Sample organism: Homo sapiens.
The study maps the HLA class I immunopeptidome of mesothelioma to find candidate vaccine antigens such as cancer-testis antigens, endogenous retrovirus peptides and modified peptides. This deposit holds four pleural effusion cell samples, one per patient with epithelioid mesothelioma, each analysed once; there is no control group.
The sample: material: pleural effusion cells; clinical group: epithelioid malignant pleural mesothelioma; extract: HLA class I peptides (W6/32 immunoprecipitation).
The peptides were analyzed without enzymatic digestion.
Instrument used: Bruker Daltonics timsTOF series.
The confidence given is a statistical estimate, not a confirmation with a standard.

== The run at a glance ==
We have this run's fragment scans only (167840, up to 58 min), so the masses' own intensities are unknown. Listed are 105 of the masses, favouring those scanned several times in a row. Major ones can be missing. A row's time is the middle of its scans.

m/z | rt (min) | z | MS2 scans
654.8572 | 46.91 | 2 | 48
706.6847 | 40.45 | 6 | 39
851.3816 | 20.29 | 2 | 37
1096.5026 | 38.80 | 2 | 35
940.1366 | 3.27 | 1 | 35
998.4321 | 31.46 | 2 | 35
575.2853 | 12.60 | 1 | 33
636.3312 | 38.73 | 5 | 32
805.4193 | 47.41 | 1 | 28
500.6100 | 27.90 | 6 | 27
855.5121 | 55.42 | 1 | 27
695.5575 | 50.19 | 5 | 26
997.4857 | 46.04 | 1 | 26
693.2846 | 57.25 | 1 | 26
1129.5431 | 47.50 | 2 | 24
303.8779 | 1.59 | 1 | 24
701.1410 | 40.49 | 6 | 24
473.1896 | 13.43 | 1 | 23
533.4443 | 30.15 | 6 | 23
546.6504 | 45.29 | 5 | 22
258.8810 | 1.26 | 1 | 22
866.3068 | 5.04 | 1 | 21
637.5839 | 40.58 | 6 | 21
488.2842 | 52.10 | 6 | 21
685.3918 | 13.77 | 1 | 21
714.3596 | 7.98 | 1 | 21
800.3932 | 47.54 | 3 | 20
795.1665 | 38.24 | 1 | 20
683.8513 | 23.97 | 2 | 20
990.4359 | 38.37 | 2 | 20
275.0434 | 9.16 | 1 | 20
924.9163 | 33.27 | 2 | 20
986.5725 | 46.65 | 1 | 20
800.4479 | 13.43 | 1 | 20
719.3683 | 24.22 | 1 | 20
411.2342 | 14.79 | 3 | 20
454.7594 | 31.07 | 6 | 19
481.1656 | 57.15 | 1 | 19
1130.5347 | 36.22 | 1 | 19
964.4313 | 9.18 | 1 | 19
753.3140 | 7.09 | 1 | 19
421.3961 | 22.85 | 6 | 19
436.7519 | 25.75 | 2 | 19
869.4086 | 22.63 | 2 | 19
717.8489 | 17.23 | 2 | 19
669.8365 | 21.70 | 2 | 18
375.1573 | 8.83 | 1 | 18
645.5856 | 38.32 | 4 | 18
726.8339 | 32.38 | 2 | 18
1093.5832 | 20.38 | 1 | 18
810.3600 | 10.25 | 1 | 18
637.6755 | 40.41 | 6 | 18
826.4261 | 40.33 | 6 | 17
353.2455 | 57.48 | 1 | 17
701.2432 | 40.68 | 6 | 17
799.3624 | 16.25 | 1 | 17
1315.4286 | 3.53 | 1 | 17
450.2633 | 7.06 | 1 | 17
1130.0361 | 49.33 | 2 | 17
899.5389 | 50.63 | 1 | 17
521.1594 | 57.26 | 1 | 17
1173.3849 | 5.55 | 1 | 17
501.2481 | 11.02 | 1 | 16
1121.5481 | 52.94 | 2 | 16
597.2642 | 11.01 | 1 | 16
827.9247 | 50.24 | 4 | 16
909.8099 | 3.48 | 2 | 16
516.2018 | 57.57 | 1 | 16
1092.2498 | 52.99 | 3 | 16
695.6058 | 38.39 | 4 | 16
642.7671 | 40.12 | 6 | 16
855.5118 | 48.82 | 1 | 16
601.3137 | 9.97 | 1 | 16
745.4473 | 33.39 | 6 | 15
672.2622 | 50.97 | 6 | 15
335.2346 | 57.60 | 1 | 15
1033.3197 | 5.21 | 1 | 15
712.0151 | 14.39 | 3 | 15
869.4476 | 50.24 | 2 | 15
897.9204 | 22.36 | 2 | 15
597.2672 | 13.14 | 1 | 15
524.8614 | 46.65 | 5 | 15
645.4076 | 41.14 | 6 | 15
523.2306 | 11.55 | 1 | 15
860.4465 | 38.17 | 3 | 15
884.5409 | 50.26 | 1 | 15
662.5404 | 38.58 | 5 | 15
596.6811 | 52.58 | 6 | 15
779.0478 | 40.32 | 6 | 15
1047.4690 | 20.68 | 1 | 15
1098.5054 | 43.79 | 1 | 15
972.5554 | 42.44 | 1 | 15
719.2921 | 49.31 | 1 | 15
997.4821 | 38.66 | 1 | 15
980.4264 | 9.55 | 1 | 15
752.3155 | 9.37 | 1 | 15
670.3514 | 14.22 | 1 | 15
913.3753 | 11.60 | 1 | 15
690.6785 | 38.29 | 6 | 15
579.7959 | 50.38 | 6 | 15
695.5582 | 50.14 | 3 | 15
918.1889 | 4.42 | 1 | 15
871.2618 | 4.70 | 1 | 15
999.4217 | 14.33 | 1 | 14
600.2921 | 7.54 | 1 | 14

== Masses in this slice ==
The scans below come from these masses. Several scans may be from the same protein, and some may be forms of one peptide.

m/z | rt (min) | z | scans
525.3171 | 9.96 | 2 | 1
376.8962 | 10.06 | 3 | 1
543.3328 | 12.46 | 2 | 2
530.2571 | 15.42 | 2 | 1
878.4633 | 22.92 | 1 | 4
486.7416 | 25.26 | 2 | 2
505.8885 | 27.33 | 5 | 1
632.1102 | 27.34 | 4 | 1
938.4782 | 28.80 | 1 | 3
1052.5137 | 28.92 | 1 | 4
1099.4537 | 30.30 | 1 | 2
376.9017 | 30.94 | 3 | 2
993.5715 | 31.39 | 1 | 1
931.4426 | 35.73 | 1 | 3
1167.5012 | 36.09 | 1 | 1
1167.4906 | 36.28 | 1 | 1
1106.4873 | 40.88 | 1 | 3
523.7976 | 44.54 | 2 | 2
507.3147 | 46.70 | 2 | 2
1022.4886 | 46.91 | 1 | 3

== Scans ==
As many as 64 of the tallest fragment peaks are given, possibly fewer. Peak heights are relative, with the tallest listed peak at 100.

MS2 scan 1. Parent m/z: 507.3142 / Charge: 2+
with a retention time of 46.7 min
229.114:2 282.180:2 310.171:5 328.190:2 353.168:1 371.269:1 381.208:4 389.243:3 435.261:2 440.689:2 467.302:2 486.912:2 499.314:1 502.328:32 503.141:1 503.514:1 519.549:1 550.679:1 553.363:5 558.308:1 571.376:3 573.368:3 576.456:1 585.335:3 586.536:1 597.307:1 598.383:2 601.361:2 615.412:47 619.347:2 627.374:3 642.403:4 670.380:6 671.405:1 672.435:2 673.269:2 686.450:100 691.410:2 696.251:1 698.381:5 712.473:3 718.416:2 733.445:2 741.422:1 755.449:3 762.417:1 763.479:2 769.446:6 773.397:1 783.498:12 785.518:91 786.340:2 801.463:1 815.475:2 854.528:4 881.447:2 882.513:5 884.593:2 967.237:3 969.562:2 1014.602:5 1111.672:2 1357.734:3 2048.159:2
Candidate: EVVALLRTL - 99%
From: E3 ubiquitin-protein ligase HERC2 (HERC2, O95714)
Peak assignments: 229.11: b2, 310.17: b3-H2O, 328.19: b3, 381.21: b4-H2O, 389.24: y3, 502.33: y4, 598.38: y5-NH3, 615.41: y5, 686.45: y6, 763.48: b7-H2O, 785.52: y7, 854.53: a8, 882.51: b8, 884.59: y8

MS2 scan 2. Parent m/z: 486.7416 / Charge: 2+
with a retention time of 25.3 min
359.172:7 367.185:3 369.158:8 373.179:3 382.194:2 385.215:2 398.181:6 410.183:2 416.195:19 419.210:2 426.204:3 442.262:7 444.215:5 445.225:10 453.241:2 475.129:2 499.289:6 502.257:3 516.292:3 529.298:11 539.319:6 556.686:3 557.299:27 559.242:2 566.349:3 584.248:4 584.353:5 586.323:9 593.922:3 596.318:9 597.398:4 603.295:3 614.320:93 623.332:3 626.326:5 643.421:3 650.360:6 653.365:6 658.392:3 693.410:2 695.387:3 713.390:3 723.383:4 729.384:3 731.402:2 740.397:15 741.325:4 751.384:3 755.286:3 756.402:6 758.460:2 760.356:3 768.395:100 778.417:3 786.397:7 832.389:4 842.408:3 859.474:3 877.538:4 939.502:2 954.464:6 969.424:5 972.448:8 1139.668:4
Candidate: DTRALGPGW - 99%
From: Fc receptor-like protein 1 (FCRL1, Q96LA6)
Peak assignments: 359.17: y3, 373.18: b3, 398.18: y4-H2O, 416.20: y4, 426.20: b4-H2O, 444.22: b4, 529.30: a5, 557.30: b5, 586.32: a6, 596.32: b6-H2O, 614.32: b6, 740.40: a8, 756.40: y7, 768.40: b8

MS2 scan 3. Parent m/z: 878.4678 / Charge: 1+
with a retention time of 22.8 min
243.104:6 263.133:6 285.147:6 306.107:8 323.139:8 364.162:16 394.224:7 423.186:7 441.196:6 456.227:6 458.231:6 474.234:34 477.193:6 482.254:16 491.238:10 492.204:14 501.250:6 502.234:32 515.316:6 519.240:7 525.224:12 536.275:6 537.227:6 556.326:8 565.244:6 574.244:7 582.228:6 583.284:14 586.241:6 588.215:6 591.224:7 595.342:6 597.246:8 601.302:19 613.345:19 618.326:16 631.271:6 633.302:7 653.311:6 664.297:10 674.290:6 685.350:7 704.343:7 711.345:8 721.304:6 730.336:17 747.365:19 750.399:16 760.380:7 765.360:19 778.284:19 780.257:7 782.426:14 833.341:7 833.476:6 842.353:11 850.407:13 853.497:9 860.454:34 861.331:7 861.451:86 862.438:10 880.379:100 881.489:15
Candidate: QHGPVVEL - 99%
From: E3 ubiquitin-protein ligase HERC2 (HERC2, O95714)
Peak assignments: 323.14: b3, 501.25: b5-H2O, 502.23: b5-NH3, 556.33: y5, 595.34: y6-H2O, 601.30: b6-NH3, 613.35: y6, 618.33: b6, 730.34: b7-NH3, 747.37: b7, 750.40: y7, 860.45: prec-H2O

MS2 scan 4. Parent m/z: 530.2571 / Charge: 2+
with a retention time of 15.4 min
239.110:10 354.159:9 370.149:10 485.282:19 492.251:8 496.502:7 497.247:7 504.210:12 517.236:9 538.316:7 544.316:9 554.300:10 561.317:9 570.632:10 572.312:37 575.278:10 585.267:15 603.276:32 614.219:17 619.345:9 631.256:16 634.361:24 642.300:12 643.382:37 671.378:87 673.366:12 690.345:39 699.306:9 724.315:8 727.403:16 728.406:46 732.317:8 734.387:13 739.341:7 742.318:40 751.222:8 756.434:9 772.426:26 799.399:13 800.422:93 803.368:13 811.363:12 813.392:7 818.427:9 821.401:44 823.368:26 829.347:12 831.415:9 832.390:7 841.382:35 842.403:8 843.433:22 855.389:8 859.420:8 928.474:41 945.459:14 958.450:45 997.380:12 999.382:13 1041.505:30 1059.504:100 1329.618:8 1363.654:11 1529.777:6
Candidate: THMEDKVSL - 99%
From: Fc receptor-like protein 1 (FCRL1, Q96LA6)
Peak assignments: 239.11: b2, 370.15: b3, 504.21: int(MEDK), 561.32: y5, 614.22: b5, 690.35: y6, 724.32: b6-H2O, 742.32: b6, 803.37: y7-H2O, 813.39: a7, 821.40: y7, 823.37: b7-H2O, 841.38: b7, 958.45: y8, 1059.50: prec

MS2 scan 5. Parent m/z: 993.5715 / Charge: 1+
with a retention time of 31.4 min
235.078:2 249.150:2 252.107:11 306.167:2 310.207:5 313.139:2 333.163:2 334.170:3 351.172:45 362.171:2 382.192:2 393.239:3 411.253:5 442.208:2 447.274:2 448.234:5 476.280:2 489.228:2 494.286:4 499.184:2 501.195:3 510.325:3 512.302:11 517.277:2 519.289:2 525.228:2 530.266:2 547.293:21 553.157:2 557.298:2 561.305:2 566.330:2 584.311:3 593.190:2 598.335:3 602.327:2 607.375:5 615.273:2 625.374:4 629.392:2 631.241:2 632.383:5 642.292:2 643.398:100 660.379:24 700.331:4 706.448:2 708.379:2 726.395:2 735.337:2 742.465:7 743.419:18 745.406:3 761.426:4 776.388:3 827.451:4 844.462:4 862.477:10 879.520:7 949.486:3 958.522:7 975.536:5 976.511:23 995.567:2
Candidate: NHVPVITTL - 99%
From: Ankyrin repeat domain-containing protein 54 (ANKRD54, Q6NXT1)
Peak assignments: 252.11: b2, 310.21: int(PVI), 351.17: b3, 411.25: int(PVIT), 447.27: y4, 448.23: b4, 512.30: int(PVITT), 530.27: b5-NH3, 547.29: b5, 632.38: a6, 643.40: y6, 660.38: b6, 742.47: y7, 743.42: b7-H2O, 761.43: b7, 844.46: b8-H2O, 862.48: b8, 879.52: y8

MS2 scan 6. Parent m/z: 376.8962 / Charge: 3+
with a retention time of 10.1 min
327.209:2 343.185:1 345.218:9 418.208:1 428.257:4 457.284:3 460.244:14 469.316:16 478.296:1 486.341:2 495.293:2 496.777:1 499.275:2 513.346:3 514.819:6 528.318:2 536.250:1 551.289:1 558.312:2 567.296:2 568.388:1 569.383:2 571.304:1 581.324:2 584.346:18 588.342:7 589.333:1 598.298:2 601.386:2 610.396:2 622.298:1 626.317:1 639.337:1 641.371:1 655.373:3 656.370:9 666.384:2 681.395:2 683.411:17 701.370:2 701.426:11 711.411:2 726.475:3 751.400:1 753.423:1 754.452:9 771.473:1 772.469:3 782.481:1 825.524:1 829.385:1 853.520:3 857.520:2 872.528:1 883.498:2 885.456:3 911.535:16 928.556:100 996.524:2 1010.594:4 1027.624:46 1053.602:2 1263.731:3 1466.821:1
Candidate: TVARLKDVAR - 99%
From: E3 ubiquitin-protein ligase HERC2 (HERC2, O95714)
Peak assignments: 327.21: y3-H2O, 345.22: y3, 428.26: b4, 460.24: y4, 469.32: int(ARLK), 571.30: y5-NH3, 588.34: y5, 683.41: y6-H2O, 701.43: y6, 857.52: y7, 911.54: y8-NH3, 928.56: y8, 1010.59: y9-NH3, 1027.62: y9

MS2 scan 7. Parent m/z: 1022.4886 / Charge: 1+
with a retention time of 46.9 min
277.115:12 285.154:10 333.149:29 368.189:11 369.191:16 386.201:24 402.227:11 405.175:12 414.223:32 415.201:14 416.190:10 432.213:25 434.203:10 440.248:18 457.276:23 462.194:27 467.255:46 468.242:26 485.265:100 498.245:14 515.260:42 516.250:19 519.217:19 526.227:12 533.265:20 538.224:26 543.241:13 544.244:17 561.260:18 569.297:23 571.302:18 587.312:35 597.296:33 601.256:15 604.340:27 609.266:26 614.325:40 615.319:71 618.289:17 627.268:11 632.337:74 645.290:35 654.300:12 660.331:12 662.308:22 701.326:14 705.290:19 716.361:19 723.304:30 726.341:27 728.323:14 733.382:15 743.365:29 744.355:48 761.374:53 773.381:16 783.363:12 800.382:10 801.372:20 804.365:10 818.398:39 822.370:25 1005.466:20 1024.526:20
Candidate: TVVNAFEGW - 99%
From: ATP-dependent DNA/RNA helicase DHX36 (DHX36, Q9H2U1)
Peak assignments: 277.12: int(FE), 285.15: int(VNA), 333.15: int(NAF), 405.18: int(AFEG), 432.21: int(VNAF), 457.28: a5, 462.19: int(NAFE), 467.26: b5-H2O, 468.24: b5-NH3, 485.27: b5, 538.22: y4, 604.34: a6, 609.27: y5, 614.33: b6-H2O, 632.34: b6, 705.29: y6-H2O, 723.30: y6, 733.38: a7, 743.37: b7-H2O, 744.36: b7-NH3, 761.37: b7, 800.38: b8-H2O, 801.37: b8-NH3, 804.37: y7-H2O, 818.40: b8, 822.37: y7, 1005.47: prec-NH3

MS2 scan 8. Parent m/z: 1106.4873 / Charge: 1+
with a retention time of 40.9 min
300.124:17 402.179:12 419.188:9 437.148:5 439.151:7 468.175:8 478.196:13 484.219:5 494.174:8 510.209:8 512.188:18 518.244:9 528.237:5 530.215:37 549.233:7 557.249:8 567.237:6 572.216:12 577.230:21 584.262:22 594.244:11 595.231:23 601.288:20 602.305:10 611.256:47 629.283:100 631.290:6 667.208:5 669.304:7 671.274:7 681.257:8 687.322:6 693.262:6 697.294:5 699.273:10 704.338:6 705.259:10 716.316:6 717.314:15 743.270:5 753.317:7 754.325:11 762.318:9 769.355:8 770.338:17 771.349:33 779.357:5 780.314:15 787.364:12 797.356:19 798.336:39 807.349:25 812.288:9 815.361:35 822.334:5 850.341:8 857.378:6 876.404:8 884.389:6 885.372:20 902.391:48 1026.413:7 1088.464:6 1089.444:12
Candidate: TENGQVWSW - 99%
From: E3 ubiquitin-protein ligase HERC2 (HERC2, O95714)
Peak assignments: 300.12: int(NGQ), 530.22: b5, 601.29: a6, 629.28: b6, 687.32: y5-H2O, 787.36: a7, 797.36: b7-H2O, 798.34: b7-NH3, 815.36: b7, 884.39: b8-H2O, 885.37: b8-NH3, 902.39: b8, 1088.46: prec-H2O, 1089.44: prec-NH3

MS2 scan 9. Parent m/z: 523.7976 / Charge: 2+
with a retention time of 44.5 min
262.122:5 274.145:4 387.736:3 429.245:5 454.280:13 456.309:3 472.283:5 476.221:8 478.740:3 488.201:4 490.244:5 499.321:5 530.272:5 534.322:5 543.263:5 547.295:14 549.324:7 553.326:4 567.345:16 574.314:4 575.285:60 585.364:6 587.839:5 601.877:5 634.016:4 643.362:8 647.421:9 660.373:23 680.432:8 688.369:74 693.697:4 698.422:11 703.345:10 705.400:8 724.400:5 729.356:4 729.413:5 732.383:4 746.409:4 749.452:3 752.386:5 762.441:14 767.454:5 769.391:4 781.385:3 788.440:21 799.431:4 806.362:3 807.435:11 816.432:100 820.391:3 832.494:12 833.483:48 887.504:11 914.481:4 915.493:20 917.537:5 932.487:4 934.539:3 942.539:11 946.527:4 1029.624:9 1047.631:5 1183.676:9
Candidate: GRDFVIQVL - 99%
From: E3 ubiquitin-protein ligase HERC2 (HERC2, O95714)
Peak assignments: 476.22: b4, 547.30: a5, 575.29: b5, 660.37: a6, 688.37: b6, 788.44: a7, 816.43: b7, 833.48: y7, 887.50: a8, 915.49: b8

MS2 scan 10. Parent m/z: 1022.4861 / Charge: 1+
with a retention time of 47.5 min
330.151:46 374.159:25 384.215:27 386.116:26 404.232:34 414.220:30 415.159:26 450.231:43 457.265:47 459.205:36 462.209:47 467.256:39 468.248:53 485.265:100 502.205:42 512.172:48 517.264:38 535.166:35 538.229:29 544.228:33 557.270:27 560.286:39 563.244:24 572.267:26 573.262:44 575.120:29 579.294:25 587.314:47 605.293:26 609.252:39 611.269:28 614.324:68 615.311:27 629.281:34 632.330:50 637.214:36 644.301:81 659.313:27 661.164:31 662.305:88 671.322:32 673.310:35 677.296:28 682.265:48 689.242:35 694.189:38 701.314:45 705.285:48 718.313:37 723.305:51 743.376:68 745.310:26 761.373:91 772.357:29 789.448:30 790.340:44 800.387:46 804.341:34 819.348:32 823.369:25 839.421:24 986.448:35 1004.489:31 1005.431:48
Same precursor as scan 7. The peaks in common include that scan's b5, b6, b7, y4, y5 and y6.
Candidate: TVVNAFEGW - 99%
From: ATP-dependent DNA/RNA helicase DHX36 (DHX36, Q9H2U1)
Peak assignments: 384.22: int(VVNA), 414.22: b4, 457.27: a5, 467.26: b5-H2O, 468.25: b5-NH3, 485.27: b5, 538.23: y4, 609.25: y5, 614.32: b6-H2O, 615.31: b6-NH3, 632.33: b6, 705.29: y6-H2O, 723.31: y6, 743.38: b7-H2O, 761.37: b7, 800.39: b8-H2O, 804.34: y7-H2O, 1004.49: prec-H2O, 1005.43: prec-NH3

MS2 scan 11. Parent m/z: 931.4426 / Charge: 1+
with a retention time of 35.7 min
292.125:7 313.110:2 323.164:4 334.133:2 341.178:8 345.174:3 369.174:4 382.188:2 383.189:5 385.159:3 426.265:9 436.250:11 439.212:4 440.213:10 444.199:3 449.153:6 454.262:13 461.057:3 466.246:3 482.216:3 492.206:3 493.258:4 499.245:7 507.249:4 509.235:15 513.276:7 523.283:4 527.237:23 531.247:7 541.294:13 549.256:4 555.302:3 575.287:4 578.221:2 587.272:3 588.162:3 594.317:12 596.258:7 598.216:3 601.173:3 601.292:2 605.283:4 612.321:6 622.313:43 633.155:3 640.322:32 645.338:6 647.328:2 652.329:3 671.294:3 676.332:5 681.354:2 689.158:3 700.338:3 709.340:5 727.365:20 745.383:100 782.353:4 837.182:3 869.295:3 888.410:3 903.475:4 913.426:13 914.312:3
Candidate: GEPVGSISW - 99%
From: Spermatogenesis-defective protein 39 homolog (VIPAS39, Q9H9C1)
Peak assignments: 292.13: y2, 341.18: int(PVGS), 345.17: int(GSIS), 383.19: b4, 440.21: b5, 454.26: int(PVGSI), 499.25: a6, 509.24: b6-H2O, 527.24: b6, 531.25: y5-H2O, 541.29: int(PVGSIS), 549.26: y5, 612.32: a7, 622.31: b7-H2O, 640.32: b7, 709.34: b8-H2O, 727.37: b8, 745.38: y7, 913.43: prec-H2O

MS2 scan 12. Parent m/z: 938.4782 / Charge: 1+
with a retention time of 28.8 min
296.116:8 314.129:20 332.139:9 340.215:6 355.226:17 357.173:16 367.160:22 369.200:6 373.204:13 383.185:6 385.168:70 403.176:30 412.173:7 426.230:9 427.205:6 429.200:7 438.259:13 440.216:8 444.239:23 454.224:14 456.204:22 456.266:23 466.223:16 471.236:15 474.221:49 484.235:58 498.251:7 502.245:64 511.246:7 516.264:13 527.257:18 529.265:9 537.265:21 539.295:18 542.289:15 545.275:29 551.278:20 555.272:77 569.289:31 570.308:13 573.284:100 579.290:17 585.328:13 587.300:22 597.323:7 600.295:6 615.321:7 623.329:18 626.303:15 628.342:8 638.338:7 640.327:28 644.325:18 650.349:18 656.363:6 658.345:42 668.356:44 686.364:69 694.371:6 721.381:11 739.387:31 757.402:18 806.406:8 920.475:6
Candidate: ETTAVALAY - 99%
From: Heat shock 70 kDa protein 4 (HSPA4, P34932) (or a close relative)
Peak assignments: 332.14: b3, 355.23: int(AVAL), 373.20: int(TTAV), 385.17: b4-H2O, 403.18: b4, 484.24: b5-H2O, 502.25: b5, 555.27: b6-H2O, 573.28: b6, 668.36: b7-H2O, 686.36: b7, 739.39: b8-H2O, 757.40: b8, 920.48: prec-H2O

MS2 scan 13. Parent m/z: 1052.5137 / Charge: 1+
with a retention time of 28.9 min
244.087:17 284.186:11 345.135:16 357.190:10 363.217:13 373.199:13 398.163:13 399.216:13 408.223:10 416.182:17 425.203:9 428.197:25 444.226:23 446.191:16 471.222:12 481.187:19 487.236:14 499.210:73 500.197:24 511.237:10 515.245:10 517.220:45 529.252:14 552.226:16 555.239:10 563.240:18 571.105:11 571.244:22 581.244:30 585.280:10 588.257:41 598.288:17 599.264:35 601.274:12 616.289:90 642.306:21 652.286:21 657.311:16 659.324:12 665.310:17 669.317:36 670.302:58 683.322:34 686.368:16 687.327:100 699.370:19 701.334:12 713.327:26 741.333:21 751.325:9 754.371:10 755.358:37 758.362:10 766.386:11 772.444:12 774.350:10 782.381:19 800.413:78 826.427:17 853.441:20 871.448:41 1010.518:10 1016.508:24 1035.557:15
Against scan 12, this peptide measures about 114.04 Da heavier. Shifted by that mass: that scan's b4 to 517.22 (b5 here), b5 to 616.29 (b6 here), b6 to 687.33 (b7 here), b7 to 800.41 (b8 here), b8 to 871.45 (b9 here).
Candidate: NETTAVALAY - 99%
From: Heat shock 70 kDa protein 4 (HSPA4, P34932) (or a close relative)
Peak assignments: 244.09: b2, 345.14: b3, 446.19: b4, 499.21: b5-H2O, 500.20: b5-NH3, 517.22: b5, 598.29: b6-H2O, 599.26: b6-NH3, 616.29: b6, 659.32: a7, 669.32: b7-H2O, 670.30: b7-NH3, 687.33: b7, 782.38: b8-H2O, 800.41: b8, 853.44: b9-H2O, 871.45: b9

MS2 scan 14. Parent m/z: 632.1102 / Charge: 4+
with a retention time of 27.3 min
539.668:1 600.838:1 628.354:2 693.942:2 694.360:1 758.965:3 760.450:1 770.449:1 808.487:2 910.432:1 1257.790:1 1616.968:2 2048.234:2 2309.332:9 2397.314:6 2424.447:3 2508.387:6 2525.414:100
Candidate: TDFDRFKVMKAKKMRNRIIK - 90%
From: Large ribosomal subunit protein eL14 (RPL14, P50914)
Peak assignments: 628.35: b15³⁺, 758.97: y12²⁺, 770.45: y18³⁺, 808.49: y13²⁺, 910.43: b7, 1257.79: y10, 2309.33: y18, 2525.41: prec

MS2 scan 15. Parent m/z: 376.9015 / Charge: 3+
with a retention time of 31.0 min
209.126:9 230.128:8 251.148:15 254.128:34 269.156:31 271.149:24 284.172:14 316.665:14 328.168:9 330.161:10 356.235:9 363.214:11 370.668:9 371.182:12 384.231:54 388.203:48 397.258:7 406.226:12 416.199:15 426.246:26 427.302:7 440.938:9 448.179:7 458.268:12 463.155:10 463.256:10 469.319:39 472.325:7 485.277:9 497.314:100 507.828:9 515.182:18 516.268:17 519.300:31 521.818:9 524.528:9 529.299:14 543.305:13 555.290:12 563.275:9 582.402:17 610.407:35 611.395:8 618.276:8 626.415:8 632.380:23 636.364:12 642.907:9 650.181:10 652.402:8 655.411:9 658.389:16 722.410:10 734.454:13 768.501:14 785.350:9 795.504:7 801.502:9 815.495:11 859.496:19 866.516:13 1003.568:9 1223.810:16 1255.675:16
Candidate: NRLLLLHHL - 99%
From: E3 ubiquitin-protein ligase HERC2 (HERC2, O95714)
Peak assignments: 251.15: y2-H2O, 254.13: b2-NH3, 269.16: y2, 271.15: b2, 356.24: a3, 384.23: b3, 388.20: y3-H2O, 469.32: a4, 497.31: b4, 507.83: y8²⁺, 519.30: y4, 582.40: a5, 610.41: b5, 632.38: y5

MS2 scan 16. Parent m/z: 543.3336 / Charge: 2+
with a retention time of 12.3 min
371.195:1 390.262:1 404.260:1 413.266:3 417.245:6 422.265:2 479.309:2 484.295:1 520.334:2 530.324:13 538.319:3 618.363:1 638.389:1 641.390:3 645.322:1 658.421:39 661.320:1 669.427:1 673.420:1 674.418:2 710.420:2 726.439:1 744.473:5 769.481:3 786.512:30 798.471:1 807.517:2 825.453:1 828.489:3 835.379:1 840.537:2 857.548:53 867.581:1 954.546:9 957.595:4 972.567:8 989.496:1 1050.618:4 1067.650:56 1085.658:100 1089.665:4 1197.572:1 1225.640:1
Candidate: EVAKKIREL - 99%
From: E3 ubiquitin-protein ligase HERC2 (HERC2, O95714)
Peak assignments: 404.26: b7-H2O²⁺, 413.27: b7²⁺, 417.25: y3, 530.32: y4, 641.39: y5-NH3, 658.42: y5, 669.43: b6, 769.48: y6-NH3, 786.51: y6, 807.52: b7-H2O, 840.54: y7-NH3, 857.55: y7, 1085.66: prec

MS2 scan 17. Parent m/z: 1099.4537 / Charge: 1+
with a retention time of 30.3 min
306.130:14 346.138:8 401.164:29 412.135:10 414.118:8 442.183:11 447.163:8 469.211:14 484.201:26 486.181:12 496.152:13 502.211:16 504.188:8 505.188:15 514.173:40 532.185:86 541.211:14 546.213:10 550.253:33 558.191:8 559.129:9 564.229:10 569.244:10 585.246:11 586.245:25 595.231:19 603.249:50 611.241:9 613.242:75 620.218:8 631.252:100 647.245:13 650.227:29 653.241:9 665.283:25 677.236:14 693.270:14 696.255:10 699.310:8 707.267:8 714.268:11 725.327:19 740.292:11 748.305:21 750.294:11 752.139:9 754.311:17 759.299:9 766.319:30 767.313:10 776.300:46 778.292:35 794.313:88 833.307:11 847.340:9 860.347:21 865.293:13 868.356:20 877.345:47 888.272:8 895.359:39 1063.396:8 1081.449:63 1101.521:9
Candidate: TEDGEVYTW - 99%
From: E3 ubiquitin-protein ligase HERC2 (HERC2, O95714)
Peak assignments: 401.16: int(DGEV), 469.21: y3, 504.19: a5, 514.17: b5-H2O, 532.19: b5, 603.25: a6, 613.24: b6-H2O, 631.25: b6, 766.32: a7, 767.31: a7 iso1, 776.30: b7-H2O, 794.31: b7, 877.35: b8-H2O, 895.36: b8, 1081.45: prec-H2O

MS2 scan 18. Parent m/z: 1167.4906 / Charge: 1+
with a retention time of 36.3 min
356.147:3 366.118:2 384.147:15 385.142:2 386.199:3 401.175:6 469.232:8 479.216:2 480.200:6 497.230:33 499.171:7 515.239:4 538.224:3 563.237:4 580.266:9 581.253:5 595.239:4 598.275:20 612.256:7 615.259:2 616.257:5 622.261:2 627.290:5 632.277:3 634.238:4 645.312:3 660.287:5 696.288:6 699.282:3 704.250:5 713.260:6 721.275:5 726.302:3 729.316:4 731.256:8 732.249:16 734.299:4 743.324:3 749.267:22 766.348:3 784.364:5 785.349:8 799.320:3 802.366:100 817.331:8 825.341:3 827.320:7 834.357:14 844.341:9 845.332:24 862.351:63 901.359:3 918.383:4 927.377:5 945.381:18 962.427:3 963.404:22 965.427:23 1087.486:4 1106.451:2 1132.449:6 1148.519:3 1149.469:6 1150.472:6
Candidate: DSYPDGNITW - 99%
From: CD166 antigen (ALCAM, Q13740)
Peak assignments: 384.15: int(PDGN), 386.20: int(GNIT), 497.23: int(PDGNI), 598.28: int(PDGNIT), 721.28: a7, 731.26: b7-H2O, 749.27: b7, 802.37: y7, 834.36: a8, 844.34: b8-H2O, 845.33: b8-NH3, 862.35: b8, 945.38: b9-H2O, 963.40: b9, 965.43: y8, 1149.47: prec-H2O, 1150.47: prec-H2O iso1

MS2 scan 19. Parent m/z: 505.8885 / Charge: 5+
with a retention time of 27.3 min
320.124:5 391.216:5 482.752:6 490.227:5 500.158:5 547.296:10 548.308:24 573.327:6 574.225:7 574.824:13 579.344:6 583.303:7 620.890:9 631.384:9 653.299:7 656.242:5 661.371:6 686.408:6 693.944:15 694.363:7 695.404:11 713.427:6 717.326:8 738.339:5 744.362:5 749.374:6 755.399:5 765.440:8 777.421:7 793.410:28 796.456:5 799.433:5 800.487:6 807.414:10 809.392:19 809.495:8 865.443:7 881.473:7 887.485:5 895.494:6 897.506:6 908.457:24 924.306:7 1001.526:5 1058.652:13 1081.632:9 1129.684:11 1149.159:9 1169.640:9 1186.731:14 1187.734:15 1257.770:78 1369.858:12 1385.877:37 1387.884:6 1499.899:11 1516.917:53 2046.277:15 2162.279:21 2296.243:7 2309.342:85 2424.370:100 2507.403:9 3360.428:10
Candidate: TDFDRFKVMKAKKMRNRIIK - 90%
From: Large ribosomal subunit protein eL14 (RPL14, P50914)
Peak assignments: 547.30: int(DRFK), 620.89: y10-NH3²⁺, 1058.65: y8, 1081.63: y17²⁺, 1186.73: y9, 1187.73: y9 iso1, 1257.77: y10, 1385.88: y11, 1499.90: y12-NH3, 1516.92: y12, 2162.28: y17, 2309.34: y18, 2424.37: y19

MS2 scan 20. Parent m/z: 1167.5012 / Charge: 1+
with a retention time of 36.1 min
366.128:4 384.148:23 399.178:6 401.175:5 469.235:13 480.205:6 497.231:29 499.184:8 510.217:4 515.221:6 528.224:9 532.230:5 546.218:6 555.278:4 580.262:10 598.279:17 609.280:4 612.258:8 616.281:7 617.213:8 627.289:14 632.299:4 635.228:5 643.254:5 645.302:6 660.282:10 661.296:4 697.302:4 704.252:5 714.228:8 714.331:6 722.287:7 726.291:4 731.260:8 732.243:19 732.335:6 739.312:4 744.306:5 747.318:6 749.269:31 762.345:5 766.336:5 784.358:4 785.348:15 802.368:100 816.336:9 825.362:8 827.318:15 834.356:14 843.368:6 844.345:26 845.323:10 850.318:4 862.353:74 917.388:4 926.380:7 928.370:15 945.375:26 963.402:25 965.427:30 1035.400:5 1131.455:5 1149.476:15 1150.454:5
Same precursor as scan 18 and at about the same time. The peaks in common include that scan's b7, b8, b9, y7 and y8.
Candidate: DSYPDGNITW - 90%
From: CD166 antigen (ALCAM, Q13740)
Peak assignments: 366.13: b3, 384.15: int(PDGN), 497.23: int(PDGNI), 598.28: int(PDGNIT), 617.21: b6-H2O, 635.23: b6, 731.26: b7-H2O, 732.24: b7-NH3, 749.27: b7, 784.36: y7-H2O, 785.35: y7-NH3, 802.37: y7, 834.36: a8, 844.35: b8-H2O, 845.32: b8-NH3, 862.35: b8, 963.40: b9, 965.43: y8, 1149.48: prec-H2O, 1150.45: prec-NH3

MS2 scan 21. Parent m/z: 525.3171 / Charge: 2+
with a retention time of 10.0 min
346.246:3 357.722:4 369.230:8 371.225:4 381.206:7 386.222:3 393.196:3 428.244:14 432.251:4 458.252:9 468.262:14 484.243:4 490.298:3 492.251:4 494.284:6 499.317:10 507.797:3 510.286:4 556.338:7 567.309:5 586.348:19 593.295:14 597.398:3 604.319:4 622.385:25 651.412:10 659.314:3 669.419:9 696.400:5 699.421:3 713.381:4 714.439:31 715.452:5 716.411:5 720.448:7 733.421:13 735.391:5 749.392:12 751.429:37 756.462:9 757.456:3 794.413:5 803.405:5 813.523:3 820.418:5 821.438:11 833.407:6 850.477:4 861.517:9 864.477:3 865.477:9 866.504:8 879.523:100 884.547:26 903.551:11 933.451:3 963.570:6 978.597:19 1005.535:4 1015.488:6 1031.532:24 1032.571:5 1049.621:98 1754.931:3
Candidate: AVKEKISKF - 99%
From: Heat shock 70 kDa protein 4 (HSPA4, P34932)
Peak assignments: 371.23: int(EKI), 381.21: y3, 428.24: b4, 458.25: int(EKIS), 494.28: y4, 499.32: int(KEKI), 556.34: b5, 622.39: y5, 651.41: b6-H2O, 669.42: b6, 733.42: y6-H2O, 751.43: y6, 756.46: b7, 757.46: b7 iso1, 861.52: y7-H2O, 879.52: y7, 884.55: b8, 978.60: y8, 1049.62: prec

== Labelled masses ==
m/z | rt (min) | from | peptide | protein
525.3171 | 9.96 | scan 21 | AVKEKISKF | HSPA4
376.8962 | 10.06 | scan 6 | TVARLKDVAR | HERC2
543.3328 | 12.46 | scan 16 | EVAKKIREL | HERC2
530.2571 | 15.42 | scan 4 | THMEDKVSL | FCRL1
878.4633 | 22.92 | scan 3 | QHGPVVEL | HERC2
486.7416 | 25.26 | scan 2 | DTRALGPGW | FCRL1
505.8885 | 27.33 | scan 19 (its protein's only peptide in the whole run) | TDFDRFKVMKAKKMRNRIIK | RPL14 (rests on one peptide)
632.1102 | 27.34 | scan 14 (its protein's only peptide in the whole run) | TDFDRFKVMKAKKMRNRIIK | RPL14 (rests on one peptide)
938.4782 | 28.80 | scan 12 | ETTAVALAY | HSPA4 (or a close relative)
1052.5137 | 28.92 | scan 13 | NETTAVALAY | HSPA4 (or a close relative)
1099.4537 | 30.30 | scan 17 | TEDGEVYTW | HERC2
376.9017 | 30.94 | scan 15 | NRLLLLHHL | HERC2
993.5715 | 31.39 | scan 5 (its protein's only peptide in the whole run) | NHVPVITTL | ANKRD54 (rests on one peptide)
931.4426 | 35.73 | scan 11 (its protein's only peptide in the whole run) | GEPVGSISW | VIPAS39 (rests on one peptide)
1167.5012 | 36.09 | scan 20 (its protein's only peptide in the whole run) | DSYPDGNITW | ALCAM (rests on one peptide)
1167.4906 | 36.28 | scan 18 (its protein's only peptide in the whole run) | DSYPDGNITW | ALCAM (rests on one peptide)
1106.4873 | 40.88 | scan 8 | TENGQVWSW | HERC2
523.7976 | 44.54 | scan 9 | GRDFVIQVL | HERC2
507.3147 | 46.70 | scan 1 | EVVALLRTL | HERC2
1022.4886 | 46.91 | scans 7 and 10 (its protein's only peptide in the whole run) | TVVNAFEGW | DHX36 (rests on one peptide)

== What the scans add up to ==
- Scans 1, 3, 6, 8, 9, 15, 16 and 17: 8 peptides of E3 ubiquitin-protein ligase HERC2 (HERC2, O95714). These scans cover residues 621-629, 1023-1032, 2145-2153, 3900-3908, 4265-4273, 4348-4356, 4413-4420 and 4738-4746 of its 4834 residues.
- Scans 2 and 4: 2 peptides of Fc receptor-like protein 1 (FCRL1, Q96LA6). These scans cover residues 57-65 and 401-409 of its 429 residues.
- Scans 12, 13 and 21: 3 peptides of Heat shock 70 kDa protein 4 (HSPA4, P34932). These scans cover residues 172-181 and 349-357 of its 840 residues. 2 of the peptides could also come from a close relative.